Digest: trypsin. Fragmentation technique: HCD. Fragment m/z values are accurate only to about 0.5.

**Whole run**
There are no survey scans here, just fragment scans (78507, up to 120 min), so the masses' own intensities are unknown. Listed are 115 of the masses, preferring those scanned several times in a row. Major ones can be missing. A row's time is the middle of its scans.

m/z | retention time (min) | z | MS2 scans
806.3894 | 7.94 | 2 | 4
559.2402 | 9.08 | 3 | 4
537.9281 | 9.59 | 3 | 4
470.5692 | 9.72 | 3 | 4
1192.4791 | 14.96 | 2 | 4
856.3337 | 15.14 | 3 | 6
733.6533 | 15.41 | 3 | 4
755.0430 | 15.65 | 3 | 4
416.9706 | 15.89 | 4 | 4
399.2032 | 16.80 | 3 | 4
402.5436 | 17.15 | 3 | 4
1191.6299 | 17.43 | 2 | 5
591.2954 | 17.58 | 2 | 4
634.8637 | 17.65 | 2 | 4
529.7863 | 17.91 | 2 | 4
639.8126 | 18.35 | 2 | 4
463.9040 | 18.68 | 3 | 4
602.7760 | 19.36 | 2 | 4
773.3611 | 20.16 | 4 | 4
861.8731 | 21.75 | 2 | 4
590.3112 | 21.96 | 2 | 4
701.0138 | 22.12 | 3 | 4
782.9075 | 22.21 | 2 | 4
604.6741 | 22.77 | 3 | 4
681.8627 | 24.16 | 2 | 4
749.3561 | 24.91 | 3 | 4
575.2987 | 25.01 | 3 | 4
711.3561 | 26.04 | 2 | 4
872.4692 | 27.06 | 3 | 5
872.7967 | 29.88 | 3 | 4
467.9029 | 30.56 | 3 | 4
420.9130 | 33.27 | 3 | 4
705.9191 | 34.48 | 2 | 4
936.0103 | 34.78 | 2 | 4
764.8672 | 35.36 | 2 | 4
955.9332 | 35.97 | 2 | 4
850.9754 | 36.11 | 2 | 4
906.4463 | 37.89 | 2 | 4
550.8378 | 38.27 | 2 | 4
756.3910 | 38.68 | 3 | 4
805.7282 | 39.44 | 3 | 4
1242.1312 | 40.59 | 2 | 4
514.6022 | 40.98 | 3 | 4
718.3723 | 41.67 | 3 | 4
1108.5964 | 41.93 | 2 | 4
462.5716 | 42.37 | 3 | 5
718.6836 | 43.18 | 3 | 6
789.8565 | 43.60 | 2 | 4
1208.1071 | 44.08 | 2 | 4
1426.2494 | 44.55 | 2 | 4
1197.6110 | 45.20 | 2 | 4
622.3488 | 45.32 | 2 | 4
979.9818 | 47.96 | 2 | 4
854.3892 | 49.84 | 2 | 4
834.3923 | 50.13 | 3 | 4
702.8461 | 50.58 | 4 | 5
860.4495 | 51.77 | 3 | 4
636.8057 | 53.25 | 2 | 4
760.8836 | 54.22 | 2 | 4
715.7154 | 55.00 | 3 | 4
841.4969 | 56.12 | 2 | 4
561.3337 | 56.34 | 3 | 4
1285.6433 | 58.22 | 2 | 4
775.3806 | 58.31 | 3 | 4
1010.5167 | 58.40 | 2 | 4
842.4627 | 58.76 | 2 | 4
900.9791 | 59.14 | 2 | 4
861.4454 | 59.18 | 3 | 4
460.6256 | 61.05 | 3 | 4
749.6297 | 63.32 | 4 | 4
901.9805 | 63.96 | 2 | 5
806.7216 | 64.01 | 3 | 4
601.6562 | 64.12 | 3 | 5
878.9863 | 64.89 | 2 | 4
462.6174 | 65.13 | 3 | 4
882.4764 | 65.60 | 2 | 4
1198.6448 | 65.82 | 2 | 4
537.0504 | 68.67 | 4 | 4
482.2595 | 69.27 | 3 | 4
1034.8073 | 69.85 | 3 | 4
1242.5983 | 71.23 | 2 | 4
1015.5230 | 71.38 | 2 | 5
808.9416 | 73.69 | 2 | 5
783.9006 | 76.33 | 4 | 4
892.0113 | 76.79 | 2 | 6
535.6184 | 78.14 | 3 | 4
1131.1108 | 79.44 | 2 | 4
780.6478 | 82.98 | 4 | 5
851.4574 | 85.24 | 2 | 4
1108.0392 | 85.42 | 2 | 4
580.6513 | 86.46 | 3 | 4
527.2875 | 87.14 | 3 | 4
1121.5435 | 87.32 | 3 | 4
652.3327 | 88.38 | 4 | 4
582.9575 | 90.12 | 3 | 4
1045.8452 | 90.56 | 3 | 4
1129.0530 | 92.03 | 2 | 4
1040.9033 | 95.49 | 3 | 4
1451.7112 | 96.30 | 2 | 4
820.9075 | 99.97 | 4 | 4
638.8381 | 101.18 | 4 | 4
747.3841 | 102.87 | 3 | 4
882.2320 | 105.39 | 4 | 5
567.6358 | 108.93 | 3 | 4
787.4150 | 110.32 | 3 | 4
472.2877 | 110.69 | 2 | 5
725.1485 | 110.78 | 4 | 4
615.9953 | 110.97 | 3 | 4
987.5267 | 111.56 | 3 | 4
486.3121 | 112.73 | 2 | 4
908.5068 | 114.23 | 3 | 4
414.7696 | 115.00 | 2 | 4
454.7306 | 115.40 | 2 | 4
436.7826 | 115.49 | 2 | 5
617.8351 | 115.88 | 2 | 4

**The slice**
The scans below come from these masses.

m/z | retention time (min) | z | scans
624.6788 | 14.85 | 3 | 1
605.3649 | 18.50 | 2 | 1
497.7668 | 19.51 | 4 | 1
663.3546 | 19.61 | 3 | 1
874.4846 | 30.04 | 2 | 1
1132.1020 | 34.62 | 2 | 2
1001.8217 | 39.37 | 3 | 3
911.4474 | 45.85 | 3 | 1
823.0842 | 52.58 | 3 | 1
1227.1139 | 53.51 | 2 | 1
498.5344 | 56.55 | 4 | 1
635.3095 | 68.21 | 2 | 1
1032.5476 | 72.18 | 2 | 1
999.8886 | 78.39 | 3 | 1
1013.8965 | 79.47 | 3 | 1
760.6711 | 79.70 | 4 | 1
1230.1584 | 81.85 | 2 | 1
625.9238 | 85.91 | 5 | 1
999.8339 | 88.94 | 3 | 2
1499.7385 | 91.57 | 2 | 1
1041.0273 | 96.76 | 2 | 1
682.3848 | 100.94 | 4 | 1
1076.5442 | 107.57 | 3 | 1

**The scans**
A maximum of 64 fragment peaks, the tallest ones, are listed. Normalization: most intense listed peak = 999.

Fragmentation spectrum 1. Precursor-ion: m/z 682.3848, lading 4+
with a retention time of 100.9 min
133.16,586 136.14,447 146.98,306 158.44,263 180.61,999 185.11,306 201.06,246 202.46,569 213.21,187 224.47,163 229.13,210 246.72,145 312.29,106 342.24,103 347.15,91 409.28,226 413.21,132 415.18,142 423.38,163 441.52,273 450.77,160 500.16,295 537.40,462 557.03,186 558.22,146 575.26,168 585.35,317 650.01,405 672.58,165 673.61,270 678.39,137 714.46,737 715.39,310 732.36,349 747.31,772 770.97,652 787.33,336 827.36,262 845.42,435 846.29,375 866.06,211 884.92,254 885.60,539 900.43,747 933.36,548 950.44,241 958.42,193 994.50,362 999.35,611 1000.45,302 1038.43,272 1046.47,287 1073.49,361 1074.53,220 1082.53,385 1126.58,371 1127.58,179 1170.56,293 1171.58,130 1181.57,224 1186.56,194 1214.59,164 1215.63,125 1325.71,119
Identified fragments:
136.14 immonium Y
146.98 y1
423.38 b8^2+
537.40 b10^2+
557.03 y10^2+
650.01 y12^2+
714.46 y13^2+
732.36 b7
770.97 y14^2+
827.36 y15^2+ or b8-H2O
845.42 b8
884.92 y16^2+
885.60 y8
950.44 b18^2+
958.42 b9
1073.49 b10
1074.53 b10 M+1
1186.56 b11
Suggested sequence: YGNRGLALLDLIEEGNLGLIRAVEK
Posterior probability: 0.99

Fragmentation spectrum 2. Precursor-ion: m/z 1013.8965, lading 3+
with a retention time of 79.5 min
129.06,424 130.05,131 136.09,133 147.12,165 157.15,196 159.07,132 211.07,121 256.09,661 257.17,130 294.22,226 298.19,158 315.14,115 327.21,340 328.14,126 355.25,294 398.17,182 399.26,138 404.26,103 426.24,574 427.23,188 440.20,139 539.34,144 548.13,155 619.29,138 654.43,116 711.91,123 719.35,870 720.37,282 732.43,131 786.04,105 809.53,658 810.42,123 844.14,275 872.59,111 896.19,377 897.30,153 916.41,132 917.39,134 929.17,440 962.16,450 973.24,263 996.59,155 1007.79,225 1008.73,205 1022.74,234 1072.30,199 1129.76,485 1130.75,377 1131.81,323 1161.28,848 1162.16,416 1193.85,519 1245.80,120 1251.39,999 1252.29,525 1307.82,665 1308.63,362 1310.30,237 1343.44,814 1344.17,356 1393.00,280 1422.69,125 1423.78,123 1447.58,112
Identified fragments: none made
Suggested sequence: not identified

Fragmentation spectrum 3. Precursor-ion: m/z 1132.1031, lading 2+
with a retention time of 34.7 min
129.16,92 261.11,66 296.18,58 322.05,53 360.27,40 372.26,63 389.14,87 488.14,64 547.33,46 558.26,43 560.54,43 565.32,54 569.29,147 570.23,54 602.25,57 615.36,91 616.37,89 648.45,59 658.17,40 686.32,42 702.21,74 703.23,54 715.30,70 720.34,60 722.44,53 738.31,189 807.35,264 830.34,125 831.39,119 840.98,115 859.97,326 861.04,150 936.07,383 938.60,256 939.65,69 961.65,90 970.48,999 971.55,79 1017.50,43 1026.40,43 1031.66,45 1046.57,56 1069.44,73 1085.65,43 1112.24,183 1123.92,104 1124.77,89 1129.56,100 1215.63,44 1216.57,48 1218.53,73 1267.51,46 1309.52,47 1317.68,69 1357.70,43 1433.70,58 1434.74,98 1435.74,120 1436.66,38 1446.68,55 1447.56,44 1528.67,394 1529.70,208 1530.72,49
Identified fragments:
129.16 b2
360.27 y4
558.26 y6
565.32 b6
615.36 y7
686.32 y8
702.21 b7
830.34 b8
840.98 y17-H2O^2+
1026.40 b10
1123.92 parent-NH3^2+
1317.68 b13
1433.70 y15
Suggested sequence: AGLGHEHKPVGSFLFAGPTGVGK
Posterior probability: 0.90

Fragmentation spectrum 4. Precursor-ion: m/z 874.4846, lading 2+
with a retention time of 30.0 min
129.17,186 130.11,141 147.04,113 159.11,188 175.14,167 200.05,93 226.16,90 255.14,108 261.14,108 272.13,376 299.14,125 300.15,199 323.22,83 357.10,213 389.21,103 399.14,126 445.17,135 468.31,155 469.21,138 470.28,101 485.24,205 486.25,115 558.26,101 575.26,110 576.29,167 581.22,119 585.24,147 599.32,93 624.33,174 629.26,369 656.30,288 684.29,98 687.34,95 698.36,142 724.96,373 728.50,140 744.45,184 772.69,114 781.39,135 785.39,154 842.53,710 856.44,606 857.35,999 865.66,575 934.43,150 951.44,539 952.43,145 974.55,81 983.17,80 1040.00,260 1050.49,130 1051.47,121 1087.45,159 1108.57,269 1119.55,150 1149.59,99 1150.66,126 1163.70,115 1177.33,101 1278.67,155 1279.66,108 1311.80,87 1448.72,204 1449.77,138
Identified fragments:
147.04 y1
261.14 y2
272.13 a2
300.15 b2
357.10 b3
585.24 b5
629.26 y5
698.36 b6
724.96 y13^2+
744.45 b13^2+
781.39 y14^2+
865.66 parent-H2O^2+
934.43 b8
951.44 y8
952.43 y8 M+1
1050.49 y9
1119.55 b10
1163.70 y10
1278.67 y11
1279.66 y11 M+1
1448.72 y13
1449.77 y13 M+1
Suggested sequence: WIGLDLVHGKPRDNK
Posterior probability: 0.99

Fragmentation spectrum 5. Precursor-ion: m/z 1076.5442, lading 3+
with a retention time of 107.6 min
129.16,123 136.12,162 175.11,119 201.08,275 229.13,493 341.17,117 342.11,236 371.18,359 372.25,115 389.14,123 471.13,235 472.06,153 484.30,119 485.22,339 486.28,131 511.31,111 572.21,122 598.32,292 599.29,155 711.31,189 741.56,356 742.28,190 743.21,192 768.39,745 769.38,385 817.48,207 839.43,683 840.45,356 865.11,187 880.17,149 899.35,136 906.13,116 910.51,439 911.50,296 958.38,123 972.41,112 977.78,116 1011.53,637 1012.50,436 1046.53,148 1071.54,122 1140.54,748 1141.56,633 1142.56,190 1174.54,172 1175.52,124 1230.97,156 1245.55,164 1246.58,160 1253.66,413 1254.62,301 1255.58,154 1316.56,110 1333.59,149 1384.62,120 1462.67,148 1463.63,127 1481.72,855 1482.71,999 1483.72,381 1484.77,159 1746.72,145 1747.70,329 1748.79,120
Identified fragments:
175.11 y1
371.18 y3
372.25 y3 M+1
485.22 y4
486.28 y4 M+1
511.31 b4
598.32 y5
711.31 y6
741.56 y14^2+
768.39 y7
769.38 y7 M+1
817.48 b14^2+
839.43 y8
840.45 y8 M+1
899.35 b7
910.51 y9
911.50 y9 M+1
1011.53 y10
1012.50 y10 M+1
1046.53 b8
1140.54 y11
1141.56 y11 M+1
1230.97 b22^2+
1253.66 y12
1254.62 y12 M+1
1316.56 b11-NH3
1333.59 b11
1384.62 y13
1462.67 b12
1463.63 b12 M+1
1481.72 y14
1746.72 b15
Suggested sequence: YPHLPYQFQ[Deamidated]ASENGLPMIETAAGLLNPVR
Posterior probability: 0.70
Other contenders: YPHLPYQFQASEN[Deamidated]GLPMIETAAGLLNPVR (0.20)
The fragments leave the site open.

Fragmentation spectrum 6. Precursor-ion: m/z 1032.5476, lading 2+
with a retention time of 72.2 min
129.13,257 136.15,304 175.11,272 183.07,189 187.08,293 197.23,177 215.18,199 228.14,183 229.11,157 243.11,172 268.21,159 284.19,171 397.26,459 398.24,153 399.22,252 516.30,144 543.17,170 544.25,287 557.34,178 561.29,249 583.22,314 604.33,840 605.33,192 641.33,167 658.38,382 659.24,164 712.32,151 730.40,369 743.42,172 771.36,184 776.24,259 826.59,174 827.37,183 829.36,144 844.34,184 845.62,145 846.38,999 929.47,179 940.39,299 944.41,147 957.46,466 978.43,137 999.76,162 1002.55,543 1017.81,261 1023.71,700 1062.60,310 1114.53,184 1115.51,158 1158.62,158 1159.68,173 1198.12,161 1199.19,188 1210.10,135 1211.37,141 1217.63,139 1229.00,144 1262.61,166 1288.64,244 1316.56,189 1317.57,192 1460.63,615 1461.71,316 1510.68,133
Identified fragments:
175.11 y1
197.23 b2-NH3
268.21 b3-NH3
516.30 y5-NH3
604.33 y6
605.33 y6 M+1
776.24 y8
1002.55 y10
1023.71 parent-H2O^2+
1062.60 b10
1159.68 b11
1262.61 y12
1288.64 b12
1460.63 b14
1461.71 b14 M+1
1510.68 y14
Suggested sequence: GRALGVTFFLPEGDAISASR
Posterior probability: 0.90

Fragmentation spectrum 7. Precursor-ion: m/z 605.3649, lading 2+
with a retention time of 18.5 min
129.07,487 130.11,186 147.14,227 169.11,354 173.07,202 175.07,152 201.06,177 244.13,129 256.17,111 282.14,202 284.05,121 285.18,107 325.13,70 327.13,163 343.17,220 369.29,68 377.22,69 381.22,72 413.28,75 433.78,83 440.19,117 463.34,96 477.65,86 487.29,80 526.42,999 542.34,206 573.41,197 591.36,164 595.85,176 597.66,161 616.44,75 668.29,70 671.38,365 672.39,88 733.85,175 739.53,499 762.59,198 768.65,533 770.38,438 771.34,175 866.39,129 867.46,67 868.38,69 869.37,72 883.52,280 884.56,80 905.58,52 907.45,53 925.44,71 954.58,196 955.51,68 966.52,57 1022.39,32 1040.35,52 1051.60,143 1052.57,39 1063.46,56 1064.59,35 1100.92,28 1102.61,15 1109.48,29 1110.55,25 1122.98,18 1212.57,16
Identified fragments:
129.07 y1-H2O
147.14 y1
256.17 b3
325.13 y3-H2O
327.13 b4
343.17 y3
440.19 b5
526.42 y10^2+
542.34 y5
668.29 b7
671.38 y6
672.39 y6 M+1
739.53 b8
770.38 y7
771.34 y7 M+1
867.46 b9
883.52 y8
884.56 y8 M+1
954.58 y9
955.51 y9 M+1
1051.60 y10
1052.57 y10 M+1
1063.46 b11
1064.59 b11 M+1
Suggested sequence: ASPAIVEAKPVK
Posterior probability: 0.99

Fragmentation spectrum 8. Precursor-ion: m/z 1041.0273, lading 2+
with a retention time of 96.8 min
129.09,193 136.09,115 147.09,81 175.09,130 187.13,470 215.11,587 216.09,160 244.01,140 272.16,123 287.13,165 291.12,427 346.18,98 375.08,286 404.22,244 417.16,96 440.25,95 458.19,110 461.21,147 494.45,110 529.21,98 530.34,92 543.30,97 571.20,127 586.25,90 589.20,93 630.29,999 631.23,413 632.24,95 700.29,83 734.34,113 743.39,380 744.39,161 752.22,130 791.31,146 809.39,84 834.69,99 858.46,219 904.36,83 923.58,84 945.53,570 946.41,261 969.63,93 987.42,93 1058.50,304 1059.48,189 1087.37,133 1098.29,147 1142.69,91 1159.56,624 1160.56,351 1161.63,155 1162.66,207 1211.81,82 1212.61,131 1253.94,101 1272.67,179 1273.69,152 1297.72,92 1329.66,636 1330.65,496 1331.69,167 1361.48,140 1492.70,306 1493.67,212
Identified fragments:
129.09 y1-H2O
136.09 immonium Y
147.09 y1
187.13 a2
215.11 b2
291.12 y3
346.18 b3
404.22 y4
461.21 b4
571.20 b5-H2O
589.20 b5
630.29 y6
631.23 y6 M+1
734.34 b6-H2O
743.39 y7
744.39 y7 M+1
752.22 b6
791.31 b7-H2O
809.39 b7
858.46 y8
904.36 b8-H2O
945.53 y9
946.41 y9 M+1
1058.50 y10
1059.48 y10 M+1
1159.56 y11
1160.56 y11 M+1
1272.67 y12
1273.69 y12 M+1
1329.66 y13
1330.65 y13 M+1
1492.70 y14
1493.67 y14 M+1
Suggested sequence: TLMDQYGLTLSDLPEIGSK
Posterior probability: 0.99

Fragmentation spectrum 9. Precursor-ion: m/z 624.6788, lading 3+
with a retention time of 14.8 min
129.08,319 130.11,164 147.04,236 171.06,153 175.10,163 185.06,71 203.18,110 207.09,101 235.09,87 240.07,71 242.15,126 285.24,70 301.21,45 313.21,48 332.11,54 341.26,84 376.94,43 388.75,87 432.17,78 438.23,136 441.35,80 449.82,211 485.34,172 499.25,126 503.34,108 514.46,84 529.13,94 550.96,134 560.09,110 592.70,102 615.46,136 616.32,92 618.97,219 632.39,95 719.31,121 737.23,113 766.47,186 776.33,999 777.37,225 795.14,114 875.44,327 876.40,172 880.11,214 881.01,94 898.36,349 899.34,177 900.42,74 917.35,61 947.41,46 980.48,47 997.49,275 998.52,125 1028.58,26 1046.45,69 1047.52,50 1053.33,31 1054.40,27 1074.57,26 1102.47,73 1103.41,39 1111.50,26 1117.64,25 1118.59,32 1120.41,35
Identified fragments:
129.08 y1-H2O
147.04 y1
171.06 b2
235.09 b5^2+
242.15 b3
313.21 a4
341.26 b4
388.75 y7^2+
438.23 y8^2+
449.82 b9^2+
485.34 y4-H2O
499.25 b10^2+
503.34 y4
618.97 parent-H2O^3+
632.39 y5
719.31 y6
766.47 y14^2+
776.33 y7
777.37 y7 M+1
875.44 y8
876.40 y8 M+1
880.11 y17^2+
898.36 b9
899.34 b9 M+1
980.48 b10-NH3
997.49 b10
998.52 b10 M+1
Suggested sequence: IGAVKEGENVVGSETRVK
Posterior probability: 0.99

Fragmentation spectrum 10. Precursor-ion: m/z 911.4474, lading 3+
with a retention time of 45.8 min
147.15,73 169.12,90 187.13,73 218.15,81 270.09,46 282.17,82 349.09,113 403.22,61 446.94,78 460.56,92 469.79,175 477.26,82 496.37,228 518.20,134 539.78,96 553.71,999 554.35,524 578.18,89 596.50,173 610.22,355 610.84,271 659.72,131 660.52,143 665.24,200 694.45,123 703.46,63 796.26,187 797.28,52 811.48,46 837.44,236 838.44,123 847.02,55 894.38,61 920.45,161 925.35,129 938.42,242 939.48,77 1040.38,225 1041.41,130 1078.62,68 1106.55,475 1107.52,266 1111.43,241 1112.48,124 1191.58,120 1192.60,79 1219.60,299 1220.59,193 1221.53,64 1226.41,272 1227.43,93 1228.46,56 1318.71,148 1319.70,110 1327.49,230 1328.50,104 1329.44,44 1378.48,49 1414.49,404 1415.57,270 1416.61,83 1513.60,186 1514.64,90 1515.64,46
Identified fragments:
147.15 y1
187.13 a2
218.15 y2
349.09 y3
469.79 b8^2+
477.26 y4
518.20 b9^2+
553.71 b10^2+
578.18 y5
610.22 b11^2+
659.72 b12^2+
665.24 y6
694.45 b13-H2O^2+ or a6
703.46 b13^2+
796.26 y7
797.28 y7 M+1
811.48 b15^2+
837.44 b7
838.44 b7 M+1
847.02 b16^2+
920.45 b8-H2O
925.35 y8
938.42 b8
1040.38 y9
1041.41 y9 M+1
1106.55 b10
1107.52 b10 M+1
1111.43 y10
1112.48 y10 M+1
1219.60 b11
1220.59 b11 M+1
1226.41 y11
1227.43 y11 M+1
1318.71 b12
1319.70 b12 M+1
1327.49 y12
1328.50 y12 M+1
1414.49 y13
1415.57 y13 M+1
1513.60 y14
1514.64 y14 M+1
Suggested sequence: LTHRLTDTPAIVSTDADEMSTQMAK
Posterior probability: 0.99

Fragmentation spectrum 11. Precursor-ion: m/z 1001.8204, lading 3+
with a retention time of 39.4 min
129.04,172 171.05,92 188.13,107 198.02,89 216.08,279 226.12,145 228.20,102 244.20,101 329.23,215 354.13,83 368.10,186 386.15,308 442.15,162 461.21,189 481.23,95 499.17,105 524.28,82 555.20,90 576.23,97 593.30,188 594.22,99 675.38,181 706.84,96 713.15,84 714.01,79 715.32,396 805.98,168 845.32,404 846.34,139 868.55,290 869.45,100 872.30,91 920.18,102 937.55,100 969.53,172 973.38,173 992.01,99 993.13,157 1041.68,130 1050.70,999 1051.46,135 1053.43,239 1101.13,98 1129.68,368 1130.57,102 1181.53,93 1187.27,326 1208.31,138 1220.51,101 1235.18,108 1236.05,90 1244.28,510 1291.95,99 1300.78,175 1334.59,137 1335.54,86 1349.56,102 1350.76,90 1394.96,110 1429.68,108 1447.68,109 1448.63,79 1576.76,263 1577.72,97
Identified fragments:
129.04 y1-H2O
188.13 a2
198.02 b2-H2O
216.08 b2
386.15 b4-H2O
461.21 y3
499.17 b5-H2O
576.23 y4
845.32 y7
846.34 y7 M+1
973.38 y8
993.13 y18-H2O^2+
1041.68 y19-H2O^2+
1050.70 y19^2+
1101.13 y20^2+
1129.68 y21^2+
1187.27 y22^2+
1235.18 y23-H2O^2+
1244.28 y23^2+
1300.78 y24^2+
1394.96 y26^2+
Suggested sequence: NTSTINN[Deamidated]GTPQQAQSMAATIKPGDDWKK
Posterior probability: 0.60
Other contenders: NTSTIN[Deamidated]NGTPQQAQSMAATIKPGDDWKK (0.15)
The fragments leave the site open.

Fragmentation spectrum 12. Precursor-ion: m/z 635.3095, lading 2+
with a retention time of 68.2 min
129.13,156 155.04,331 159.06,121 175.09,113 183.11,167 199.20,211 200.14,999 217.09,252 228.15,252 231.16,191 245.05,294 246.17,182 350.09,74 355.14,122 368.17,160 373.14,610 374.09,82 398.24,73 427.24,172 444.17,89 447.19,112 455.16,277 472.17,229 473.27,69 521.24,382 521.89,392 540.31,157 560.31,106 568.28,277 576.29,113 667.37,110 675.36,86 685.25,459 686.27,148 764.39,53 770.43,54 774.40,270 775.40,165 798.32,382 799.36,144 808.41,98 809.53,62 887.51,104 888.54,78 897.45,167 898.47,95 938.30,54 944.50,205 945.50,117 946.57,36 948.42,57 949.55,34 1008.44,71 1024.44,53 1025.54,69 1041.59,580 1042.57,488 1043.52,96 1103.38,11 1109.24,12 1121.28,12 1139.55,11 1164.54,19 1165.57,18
Identified fragments:
217.09 a2
231.16 y2
245.05 b2
350.09 y3-H2O
355.14 b3-H2O
368.17 y3
373.14 b3
374.09 b3 M+1
444.17 a4
455.16 b4-NH3
472.17 b4
473.27 b4 M+1
568.28 b5-NH3
667.37 y6-H2O
685.25 y6
686.27 y6 M+1
798.32 y7
799.36 y7 M+1
897.45 y8
898.47 y8 M+1
1008.44 y9-NH3
1025.54 y9
Suggested sequence: DEQVIGIFHPD
Posterior probability: 0.99

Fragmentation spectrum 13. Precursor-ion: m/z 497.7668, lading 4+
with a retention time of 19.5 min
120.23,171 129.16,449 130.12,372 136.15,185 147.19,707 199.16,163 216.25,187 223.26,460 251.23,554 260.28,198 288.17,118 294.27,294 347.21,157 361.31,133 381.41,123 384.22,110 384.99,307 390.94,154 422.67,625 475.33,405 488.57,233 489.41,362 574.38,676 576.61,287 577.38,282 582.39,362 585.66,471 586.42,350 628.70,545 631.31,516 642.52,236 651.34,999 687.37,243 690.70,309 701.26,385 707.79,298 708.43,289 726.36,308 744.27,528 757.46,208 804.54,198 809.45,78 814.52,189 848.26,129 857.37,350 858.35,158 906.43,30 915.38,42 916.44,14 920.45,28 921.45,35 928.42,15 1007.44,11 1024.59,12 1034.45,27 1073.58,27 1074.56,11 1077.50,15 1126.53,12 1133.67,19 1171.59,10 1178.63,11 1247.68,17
Identified fragments:
129.16 y1-H2O
147.19 y1
216.25 a2
260.28 y2
288.17 y5^2+
361.31 y3
381.41 b3
390.94 b11^3+
475.33 y4
488.57 y9^2+
574.38 y5
582.39 y16^3+
585.66 b11^2+
651.34 b12^2+ or y12^2+
687.37 y6
707.79 b13^2+
757.46 b14^2+
804.54 y15^2+
814.52 b15^2+
915.38 b8
916.44 b8 M+1
921.45 b17^2+
1073.58 y10
1074.56 y10 M+1
Suggested sequence: NEHGLHARPGTMLVNTIK
Posterior probability: 0.99

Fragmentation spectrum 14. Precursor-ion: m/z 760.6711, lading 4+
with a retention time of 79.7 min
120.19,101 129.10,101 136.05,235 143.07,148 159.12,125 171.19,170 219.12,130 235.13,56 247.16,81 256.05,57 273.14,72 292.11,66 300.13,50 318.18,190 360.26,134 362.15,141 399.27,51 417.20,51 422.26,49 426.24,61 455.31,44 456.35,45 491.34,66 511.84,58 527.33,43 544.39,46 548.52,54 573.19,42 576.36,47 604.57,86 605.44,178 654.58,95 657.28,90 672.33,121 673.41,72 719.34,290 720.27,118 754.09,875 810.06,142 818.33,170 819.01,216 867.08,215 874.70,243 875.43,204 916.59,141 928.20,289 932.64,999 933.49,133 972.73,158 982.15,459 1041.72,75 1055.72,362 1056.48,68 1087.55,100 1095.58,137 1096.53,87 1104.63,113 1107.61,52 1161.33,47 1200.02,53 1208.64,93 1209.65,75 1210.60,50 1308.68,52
Identified fragments: none made
Suggested sequence: no peptide assigned

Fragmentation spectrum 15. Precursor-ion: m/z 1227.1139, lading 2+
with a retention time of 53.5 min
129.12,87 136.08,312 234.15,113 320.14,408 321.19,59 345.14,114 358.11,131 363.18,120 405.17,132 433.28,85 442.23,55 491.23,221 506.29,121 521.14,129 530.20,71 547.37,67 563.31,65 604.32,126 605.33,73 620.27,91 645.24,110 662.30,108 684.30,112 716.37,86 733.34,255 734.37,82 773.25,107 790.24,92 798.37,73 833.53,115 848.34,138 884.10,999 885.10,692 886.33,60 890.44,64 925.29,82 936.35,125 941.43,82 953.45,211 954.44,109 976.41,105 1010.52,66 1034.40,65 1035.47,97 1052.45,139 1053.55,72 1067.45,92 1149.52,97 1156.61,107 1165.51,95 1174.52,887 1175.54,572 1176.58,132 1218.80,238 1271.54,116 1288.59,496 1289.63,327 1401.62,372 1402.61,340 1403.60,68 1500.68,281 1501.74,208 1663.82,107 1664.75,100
Identified fragments:
129.12 a2 or y1-H2O
136.08 immonium Y
234.15 y2
320.14 b3
345.14 y3-H2O
363.18 y3
405.17 a4
433.28 b4
491.23 y4
530.20 b5-NH3
547.37 b5
604.32 y5
645.24 b6-NH3
662.30 b6
716.37 y6-NH3
733.34 y6
734.37 y6 M+1
773.25 b7-NH3
790.24 b7
848.34 y7
925.29 a8
936.35 b8-NH3
953.45 b8
954.44 b8 M+1
976.41 y8
1034.40 b9-H2O
1035.47 b9-NH3
1052.45 b9
1053.55 b9 M+1
1067.45 y18^2+
1149.52 y19^2+
1156.61 y10-H2O
1165.51 b10
1174.52 y10
1175.54 y10 M+1
1271.54 y11-NH3
1288.59 y11
1289.63 y11 M+1
1401.62 y12
1402.61 y12 M+1
1500.68 y13
1501.74 y13 M+1
1663.82 y14
1664.75 y14 M+1
Suggested sequence: VGYINDQYVLNPTQDELKESK
Posterior probability: 0.99

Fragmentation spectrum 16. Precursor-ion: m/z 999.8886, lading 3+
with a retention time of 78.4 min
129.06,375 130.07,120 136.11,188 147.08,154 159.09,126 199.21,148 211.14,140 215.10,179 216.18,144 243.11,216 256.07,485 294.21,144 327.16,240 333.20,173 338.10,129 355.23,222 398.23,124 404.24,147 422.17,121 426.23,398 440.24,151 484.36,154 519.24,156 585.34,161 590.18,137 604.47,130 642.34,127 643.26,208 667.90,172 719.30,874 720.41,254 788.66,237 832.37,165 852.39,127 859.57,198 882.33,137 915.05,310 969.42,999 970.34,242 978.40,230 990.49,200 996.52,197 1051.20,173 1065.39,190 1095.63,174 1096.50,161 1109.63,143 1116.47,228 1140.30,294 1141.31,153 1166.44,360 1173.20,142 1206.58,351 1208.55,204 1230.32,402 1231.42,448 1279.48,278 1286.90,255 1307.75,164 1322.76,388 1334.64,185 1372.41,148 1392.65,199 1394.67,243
Identified fragments:
129.06 a2 or y1-H2O
147.08 y1
256.07 b3
294.21 y2
327.16 a4
355.23 b4
398.23 a5
404.24 y3-H2O
422.17 y3
426.23 b5
667.90 y12^2+ or y19^3+
719.30 y6
720.41 y6 M+1
788.66 y15^2+
832.37 y7
915.05 y26^3+
990.49 y9
996.52 b10
1051.20 y20^2+
1095.63 b11
1140.30 b23^2+
1206.58 y11
1208.55 b12
1230.32 y23^2+
1286.90 y24^2+
1307.75 b13
1334.64 y12
Suggested sequence: GVVVAIDKDVVLVDAGLKSESAIPAEQFK
Posterior probability: 0.99

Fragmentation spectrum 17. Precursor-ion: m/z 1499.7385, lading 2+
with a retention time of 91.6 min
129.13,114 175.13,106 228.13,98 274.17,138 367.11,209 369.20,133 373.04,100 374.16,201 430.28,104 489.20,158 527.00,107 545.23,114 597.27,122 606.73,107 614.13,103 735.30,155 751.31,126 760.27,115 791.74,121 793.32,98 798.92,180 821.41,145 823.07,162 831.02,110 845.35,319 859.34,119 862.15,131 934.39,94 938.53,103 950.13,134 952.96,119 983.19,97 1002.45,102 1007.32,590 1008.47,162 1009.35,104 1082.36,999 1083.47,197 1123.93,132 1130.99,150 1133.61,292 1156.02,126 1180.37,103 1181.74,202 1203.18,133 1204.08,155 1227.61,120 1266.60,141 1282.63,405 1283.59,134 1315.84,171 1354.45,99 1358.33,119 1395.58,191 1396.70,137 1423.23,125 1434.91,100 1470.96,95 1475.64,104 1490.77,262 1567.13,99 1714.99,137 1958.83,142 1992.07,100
Identified fragments:
175.13 y1
374.16 y3
430.28 b4
489.20 y4
545.23 b5
751.31 y6
793.32 a7
821.41 b7
1007.32 b9
1008.47 b9 M+1
1082.36 y9
1083.47 y9 M+1
1181.74 y10
1227.61 y22^2+
1282.63 y11
1283.59 y11 M+1
1395.58 y12
1396.70 y12 M+1
1490.77 parent-H2O^2+
1992.07 y18
Suggested sequence: KTAEDYLGEPVTEAVITVPAYFN[Deamidated]DAQR
Posterior probability: 0.98

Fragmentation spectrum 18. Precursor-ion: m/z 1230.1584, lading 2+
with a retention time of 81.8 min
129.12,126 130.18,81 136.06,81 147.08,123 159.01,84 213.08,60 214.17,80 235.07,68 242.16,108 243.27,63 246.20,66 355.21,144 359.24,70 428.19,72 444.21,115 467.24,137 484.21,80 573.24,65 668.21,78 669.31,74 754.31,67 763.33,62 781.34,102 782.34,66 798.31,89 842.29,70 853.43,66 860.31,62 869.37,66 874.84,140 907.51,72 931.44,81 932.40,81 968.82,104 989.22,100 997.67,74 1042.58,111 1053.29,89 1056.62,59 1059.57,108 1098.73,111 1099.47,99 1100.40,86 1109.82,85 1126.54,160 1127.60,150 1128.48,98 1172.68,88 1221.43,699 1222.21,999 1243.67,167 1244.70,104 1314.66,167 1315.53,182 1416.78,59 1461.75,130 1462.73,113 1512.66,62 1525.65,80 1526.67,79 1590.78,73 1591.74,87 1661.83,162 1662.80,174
Identified fragments:
129.12 y1-H2O
147.08 y1
214.17 a2
242.16 b2
246.20 y2
355.21 b3
359.24 y3
467.24 b4-NH3
484.21 b4
668.21 b6-NH3
781.34 b7-NH3
782.34 b7-NH3 M+1
798.31 b7
869.37 b8
931.44 y8
1042.58 y9-NH3
1053.29 y19^2+
1059.57 y9
1109.82 y20^2+
1172.68 y10
1221.43 parent-H2O^2+
1243.67 y11
1244.70 y11 M+1
1314.66 y12
1461.75 y13
1462.73 y13 M+1
1590.78 y14
1591.74 y14 M+1
1661.83 y15
1662.80 y15 M+1
Suggested sequence: QLLESNIAEFAALQATREDIVK
Posterior probability: 0.99

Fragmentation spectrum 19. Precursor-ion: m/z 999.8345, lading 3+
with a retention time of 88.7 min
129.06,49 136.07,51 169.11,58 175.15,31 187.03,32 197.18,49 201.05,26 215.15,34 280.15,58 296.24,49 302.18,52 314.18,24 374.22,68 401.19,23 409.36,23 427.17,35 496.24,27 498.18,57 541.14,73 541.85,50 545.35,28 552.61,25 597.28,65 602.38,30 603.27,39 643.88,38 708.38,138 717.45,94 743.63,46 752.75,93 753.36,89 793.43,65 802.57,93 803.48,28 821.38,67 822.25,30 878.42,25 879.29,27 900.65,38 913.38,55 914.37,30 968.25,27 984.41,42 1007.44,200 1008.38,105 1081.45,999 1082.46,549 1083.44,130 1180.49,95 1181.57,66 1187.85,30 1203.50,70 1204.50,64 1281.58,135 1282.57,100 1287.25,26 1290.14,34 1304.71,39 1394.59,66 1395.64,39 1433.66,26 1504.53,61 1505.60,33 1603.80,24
Relative to scan 17, the neutral mass is about 0.98 Da lighter. The peaks in common include scan 17's b5, b7, b9, y1 and y3.
Identified fragments:
136.07 immonium Y
175.15 y1
302.18 y5^2+
374.22 y3
545.35 b5
602.38 b11^2+
603.27 y5
708.38 b13-H2O^2+ or b6
717.45 b13^2+
752.75 b14^2+
802.57 b15^2+
821.38 b7
822.25 b7 M+1
878.42 b8
913.38 y7
914.37 y7 M+1
984.41 y8
1007.44 b9
1008.38 b9 M+1
1081.45 y9
1082.46 y9 M+1
1180.49 y10
1181.57 y10 M+1
1203.50 b11
1204.50 b11 M+1
1281.58 y11
1282.57 y11 M+1
1304.71 b12
1394.59 y12
1395.64 y12 M+1
1433.66 b13
1504.53 b14
1505.60 b14 M+1
1603.80 b15
Suggested sequence: KTAEDYLGEPVTEAVITVPAYFNDAQR
Posterior probability: 0.99

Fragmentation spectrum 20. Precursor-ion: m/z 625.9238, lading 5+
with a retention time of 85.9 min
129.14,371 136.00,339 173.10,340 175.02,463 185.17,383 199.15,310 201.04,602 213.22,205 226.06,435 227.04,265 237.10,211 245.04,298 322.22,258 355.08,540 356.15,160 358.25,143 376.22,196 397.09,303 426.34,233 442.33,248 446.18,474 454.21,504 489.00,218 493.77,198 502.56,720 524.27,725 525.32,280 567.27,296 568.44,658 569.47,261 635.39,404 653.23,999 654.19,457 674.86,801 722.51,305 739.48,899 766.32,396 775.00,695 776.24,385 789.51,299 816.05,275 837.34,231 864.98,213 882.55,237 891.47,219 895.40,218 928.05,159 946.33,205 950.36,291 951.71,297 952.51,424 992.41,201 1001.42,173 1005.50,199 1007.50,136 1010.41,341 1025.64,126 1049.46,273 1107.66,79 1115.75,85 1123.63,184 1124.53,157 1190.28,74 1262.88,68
Identified fragments:
136.00 immonium Y
175.02 y1
322.22 y2
397.09 b6^2+
524.27 y4
525.32 y4 M+1
635.39 b16^3+
653.23 y5
654.19 y5 M+1
766.32 y6
895.40 y7
952.51 b16^2+
992.41 y8-H2O
1005.50 b8
1010.41 y8
1049.46 b18-H2O^2+
1123.63 y9
1124.53 y9 M+1
Suggested sequence: LHK[Carbamyl]AHYVLMNVEAPQEVIDELETTFR
Posterior probability: 0.65
Other contenders: [Carbamyl]-LHKAHYVLMNVEAPQEVIDELETTFR (0.20)
The fragments leave the site open.

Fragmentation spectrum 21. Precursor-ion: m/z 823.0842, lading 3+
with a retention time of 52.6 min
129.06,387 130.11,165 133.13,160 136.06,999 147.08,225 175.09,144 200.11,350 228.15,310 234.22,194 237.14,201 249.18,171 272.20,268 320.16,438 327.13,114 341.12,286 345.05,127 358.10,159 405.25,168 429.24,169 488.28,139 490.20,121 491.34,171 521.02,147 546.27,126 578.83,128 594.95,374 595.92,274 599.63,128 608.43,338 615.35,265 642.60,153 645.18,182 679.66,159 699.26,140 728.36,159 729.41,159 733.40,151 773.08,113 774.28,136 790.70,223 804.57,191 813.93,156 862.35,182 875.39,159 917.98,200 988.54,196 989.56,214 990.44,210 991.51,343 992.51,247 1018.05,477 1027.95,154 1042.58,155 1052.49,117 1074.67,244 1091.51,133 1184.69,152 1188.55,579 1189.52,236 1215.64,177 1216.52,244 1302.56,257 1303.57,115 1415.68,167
Identified fragments: none made
Suggested sequence: not identified

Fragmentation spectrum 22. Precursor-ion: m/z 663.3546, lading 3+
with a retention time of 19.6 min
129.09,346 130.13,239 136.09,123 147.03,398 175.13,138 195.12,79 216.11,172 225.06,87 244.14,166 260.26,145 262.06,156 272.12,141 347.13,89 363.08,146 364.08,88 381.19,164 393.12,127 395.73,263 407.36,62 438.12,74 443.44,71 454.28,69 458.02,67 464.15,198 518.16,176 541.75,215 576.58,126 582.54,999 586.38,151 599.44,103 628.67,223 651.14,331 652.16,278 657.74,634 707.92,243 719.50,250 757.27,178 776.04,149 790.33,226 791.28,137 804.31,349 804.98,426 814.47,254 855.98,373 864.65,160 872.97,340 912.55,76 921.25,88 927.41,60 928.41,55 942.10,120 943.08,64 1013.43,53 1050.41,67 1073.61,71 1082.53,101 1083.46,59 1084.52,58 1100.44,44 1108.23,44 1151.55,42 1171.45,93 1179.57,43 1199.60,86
The same neutral mass as scan 13, at another charge and at about the same time. Recurring here: that scan's b13^2+, b14^2+, b15^2+, y1, y2, y10, y15^2+ and y16^3+.
Identified fragments:
129.09 y1-H2O
147.03 y1
216.11 a2
244.14 b2
260.26 y2
363.08 b3-H2O
381.19 b3
438.12 b4
582.54 y16^3+
651.14 y12^2+
657.74 parent-H2O^3+
707.92 b13^2+
719.50 y13^2+
757.27 b14^2+
776.04 y14^2+
804.31 y15^2+
814.47 b15^2+
855.98 b16-H2O^2+
872.97 y16^2+
912.55 b17-H2O^2+
1073.61 y10
Suggested sequence: NEHGLHARPGTMLVNTIK
Posterior probability: 0.99

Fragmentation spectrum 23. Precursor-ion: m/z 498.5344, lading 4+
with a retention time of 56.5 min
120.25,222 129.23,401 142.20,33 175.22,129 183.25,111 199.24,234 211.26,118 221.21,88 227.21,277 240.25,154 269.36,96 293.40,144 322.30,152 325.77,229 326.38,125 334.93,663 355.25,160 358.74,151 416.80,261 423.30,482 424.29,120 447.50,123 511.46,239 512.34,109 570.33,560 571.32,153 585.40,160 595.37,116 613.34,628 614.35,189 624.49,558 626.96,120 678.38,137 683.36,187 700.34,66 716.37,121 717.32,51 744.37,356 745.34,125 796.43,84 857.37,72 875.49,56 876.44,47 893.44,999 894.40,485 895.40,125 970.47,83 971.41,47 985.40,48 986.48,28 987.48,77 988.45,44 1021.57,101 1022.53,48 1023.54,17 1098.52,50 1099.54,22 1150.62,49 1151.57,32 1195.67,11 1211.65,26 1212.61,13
Identified fragments:
175.22 y1
199.24 a2
227.21 b2
322.30 y2
355.25 a3
416.80 y10^3+
423.30 y3
424.29 y3 M+1
447.50 y7^2+
511.46 y8^2+
570.33 y4
571.32 y4 M+1
585.40 a5
595.37 b5-H2O
613.34 b5
614.35 b5 M+1
624.49 y10^2+
626.96 y15^3+
683.36 y5
716.37 a6
744.37 b6
745.34 b6 M+1
796.43 y6
875.49 y7-H2O
893.44 y7
894.40 y7 M+1
970.47 b8
971.41 b8 M+1
1021.57 y8
1022.53 y8 M+1
1098.52 b9
1099.54 b9 M+1
1150.62 y9
1151.57 y9 M+1
1195.67 b10
Suggested sequence: ILRETMPEKPLLFTFR
Posterior probability: 0.99

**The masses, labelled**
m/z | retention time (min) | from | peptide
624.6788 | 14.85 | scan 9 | IGAVKEGENVVGSETRVK
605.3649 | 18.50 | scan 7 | ASPAIVEAKPVK
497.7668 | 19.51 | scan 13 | NEHGLHARPGTMLVNTIK
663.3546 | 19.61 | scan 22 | NEHGLHARPGTMLVNTIK
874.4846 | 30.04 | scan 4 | WIGLDLVHGKPRDNK
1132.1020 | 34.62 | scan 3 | AGLGHEHKPVGSFLFAGPTGVGK
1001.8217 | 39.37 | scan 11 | NTSTINN[Deamidated]GTPQQAQSMAATIKPGDDWKK (uncertain)
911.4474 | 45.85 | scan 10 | LTHRLTDTPAIVSTDADEMSTQMAK
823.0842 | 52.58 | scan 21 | no label
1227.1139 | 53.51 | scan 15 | VGYINDQYVLNPTQDELKESK
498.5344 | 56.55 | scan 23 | ILRETMPEKPLLFTFR
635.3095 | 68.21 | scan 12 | DEQVIGIFHPD
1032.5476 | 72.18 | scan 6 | GRALGVTFFLPEGDAISASR
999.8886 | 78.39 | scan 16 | GVVVAIDKDVVLVDAGLKSESAIPAEQFK
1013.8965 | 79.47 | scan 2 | no label
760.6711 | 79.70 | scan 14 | no label
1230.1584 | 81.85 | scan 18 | QLLESNIAEFAALQATREDIVK
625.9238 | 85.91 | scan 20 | LHK[Carbamyl]AHYVLMNVEAPQEVIDELETTFR (site uncertain)
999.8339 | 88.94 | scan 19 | KTAEDYLGEPVTEAVITVPAYFNDAQR
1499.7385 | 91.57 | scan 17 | KTAEDYLGEPVTEAVITVPAYFN[Deamidated]DAQR
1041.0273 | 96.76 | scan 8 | TLMDQYGLTLSDLPEIGSK
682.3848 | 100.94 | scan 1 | YGNRGLALLDLIEEGNLGLIRAVEK
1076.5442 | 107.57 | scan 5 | YPHLPYQFQ[Deamidated]ASENGLPMIETAAGLLNPVR (site uncertain)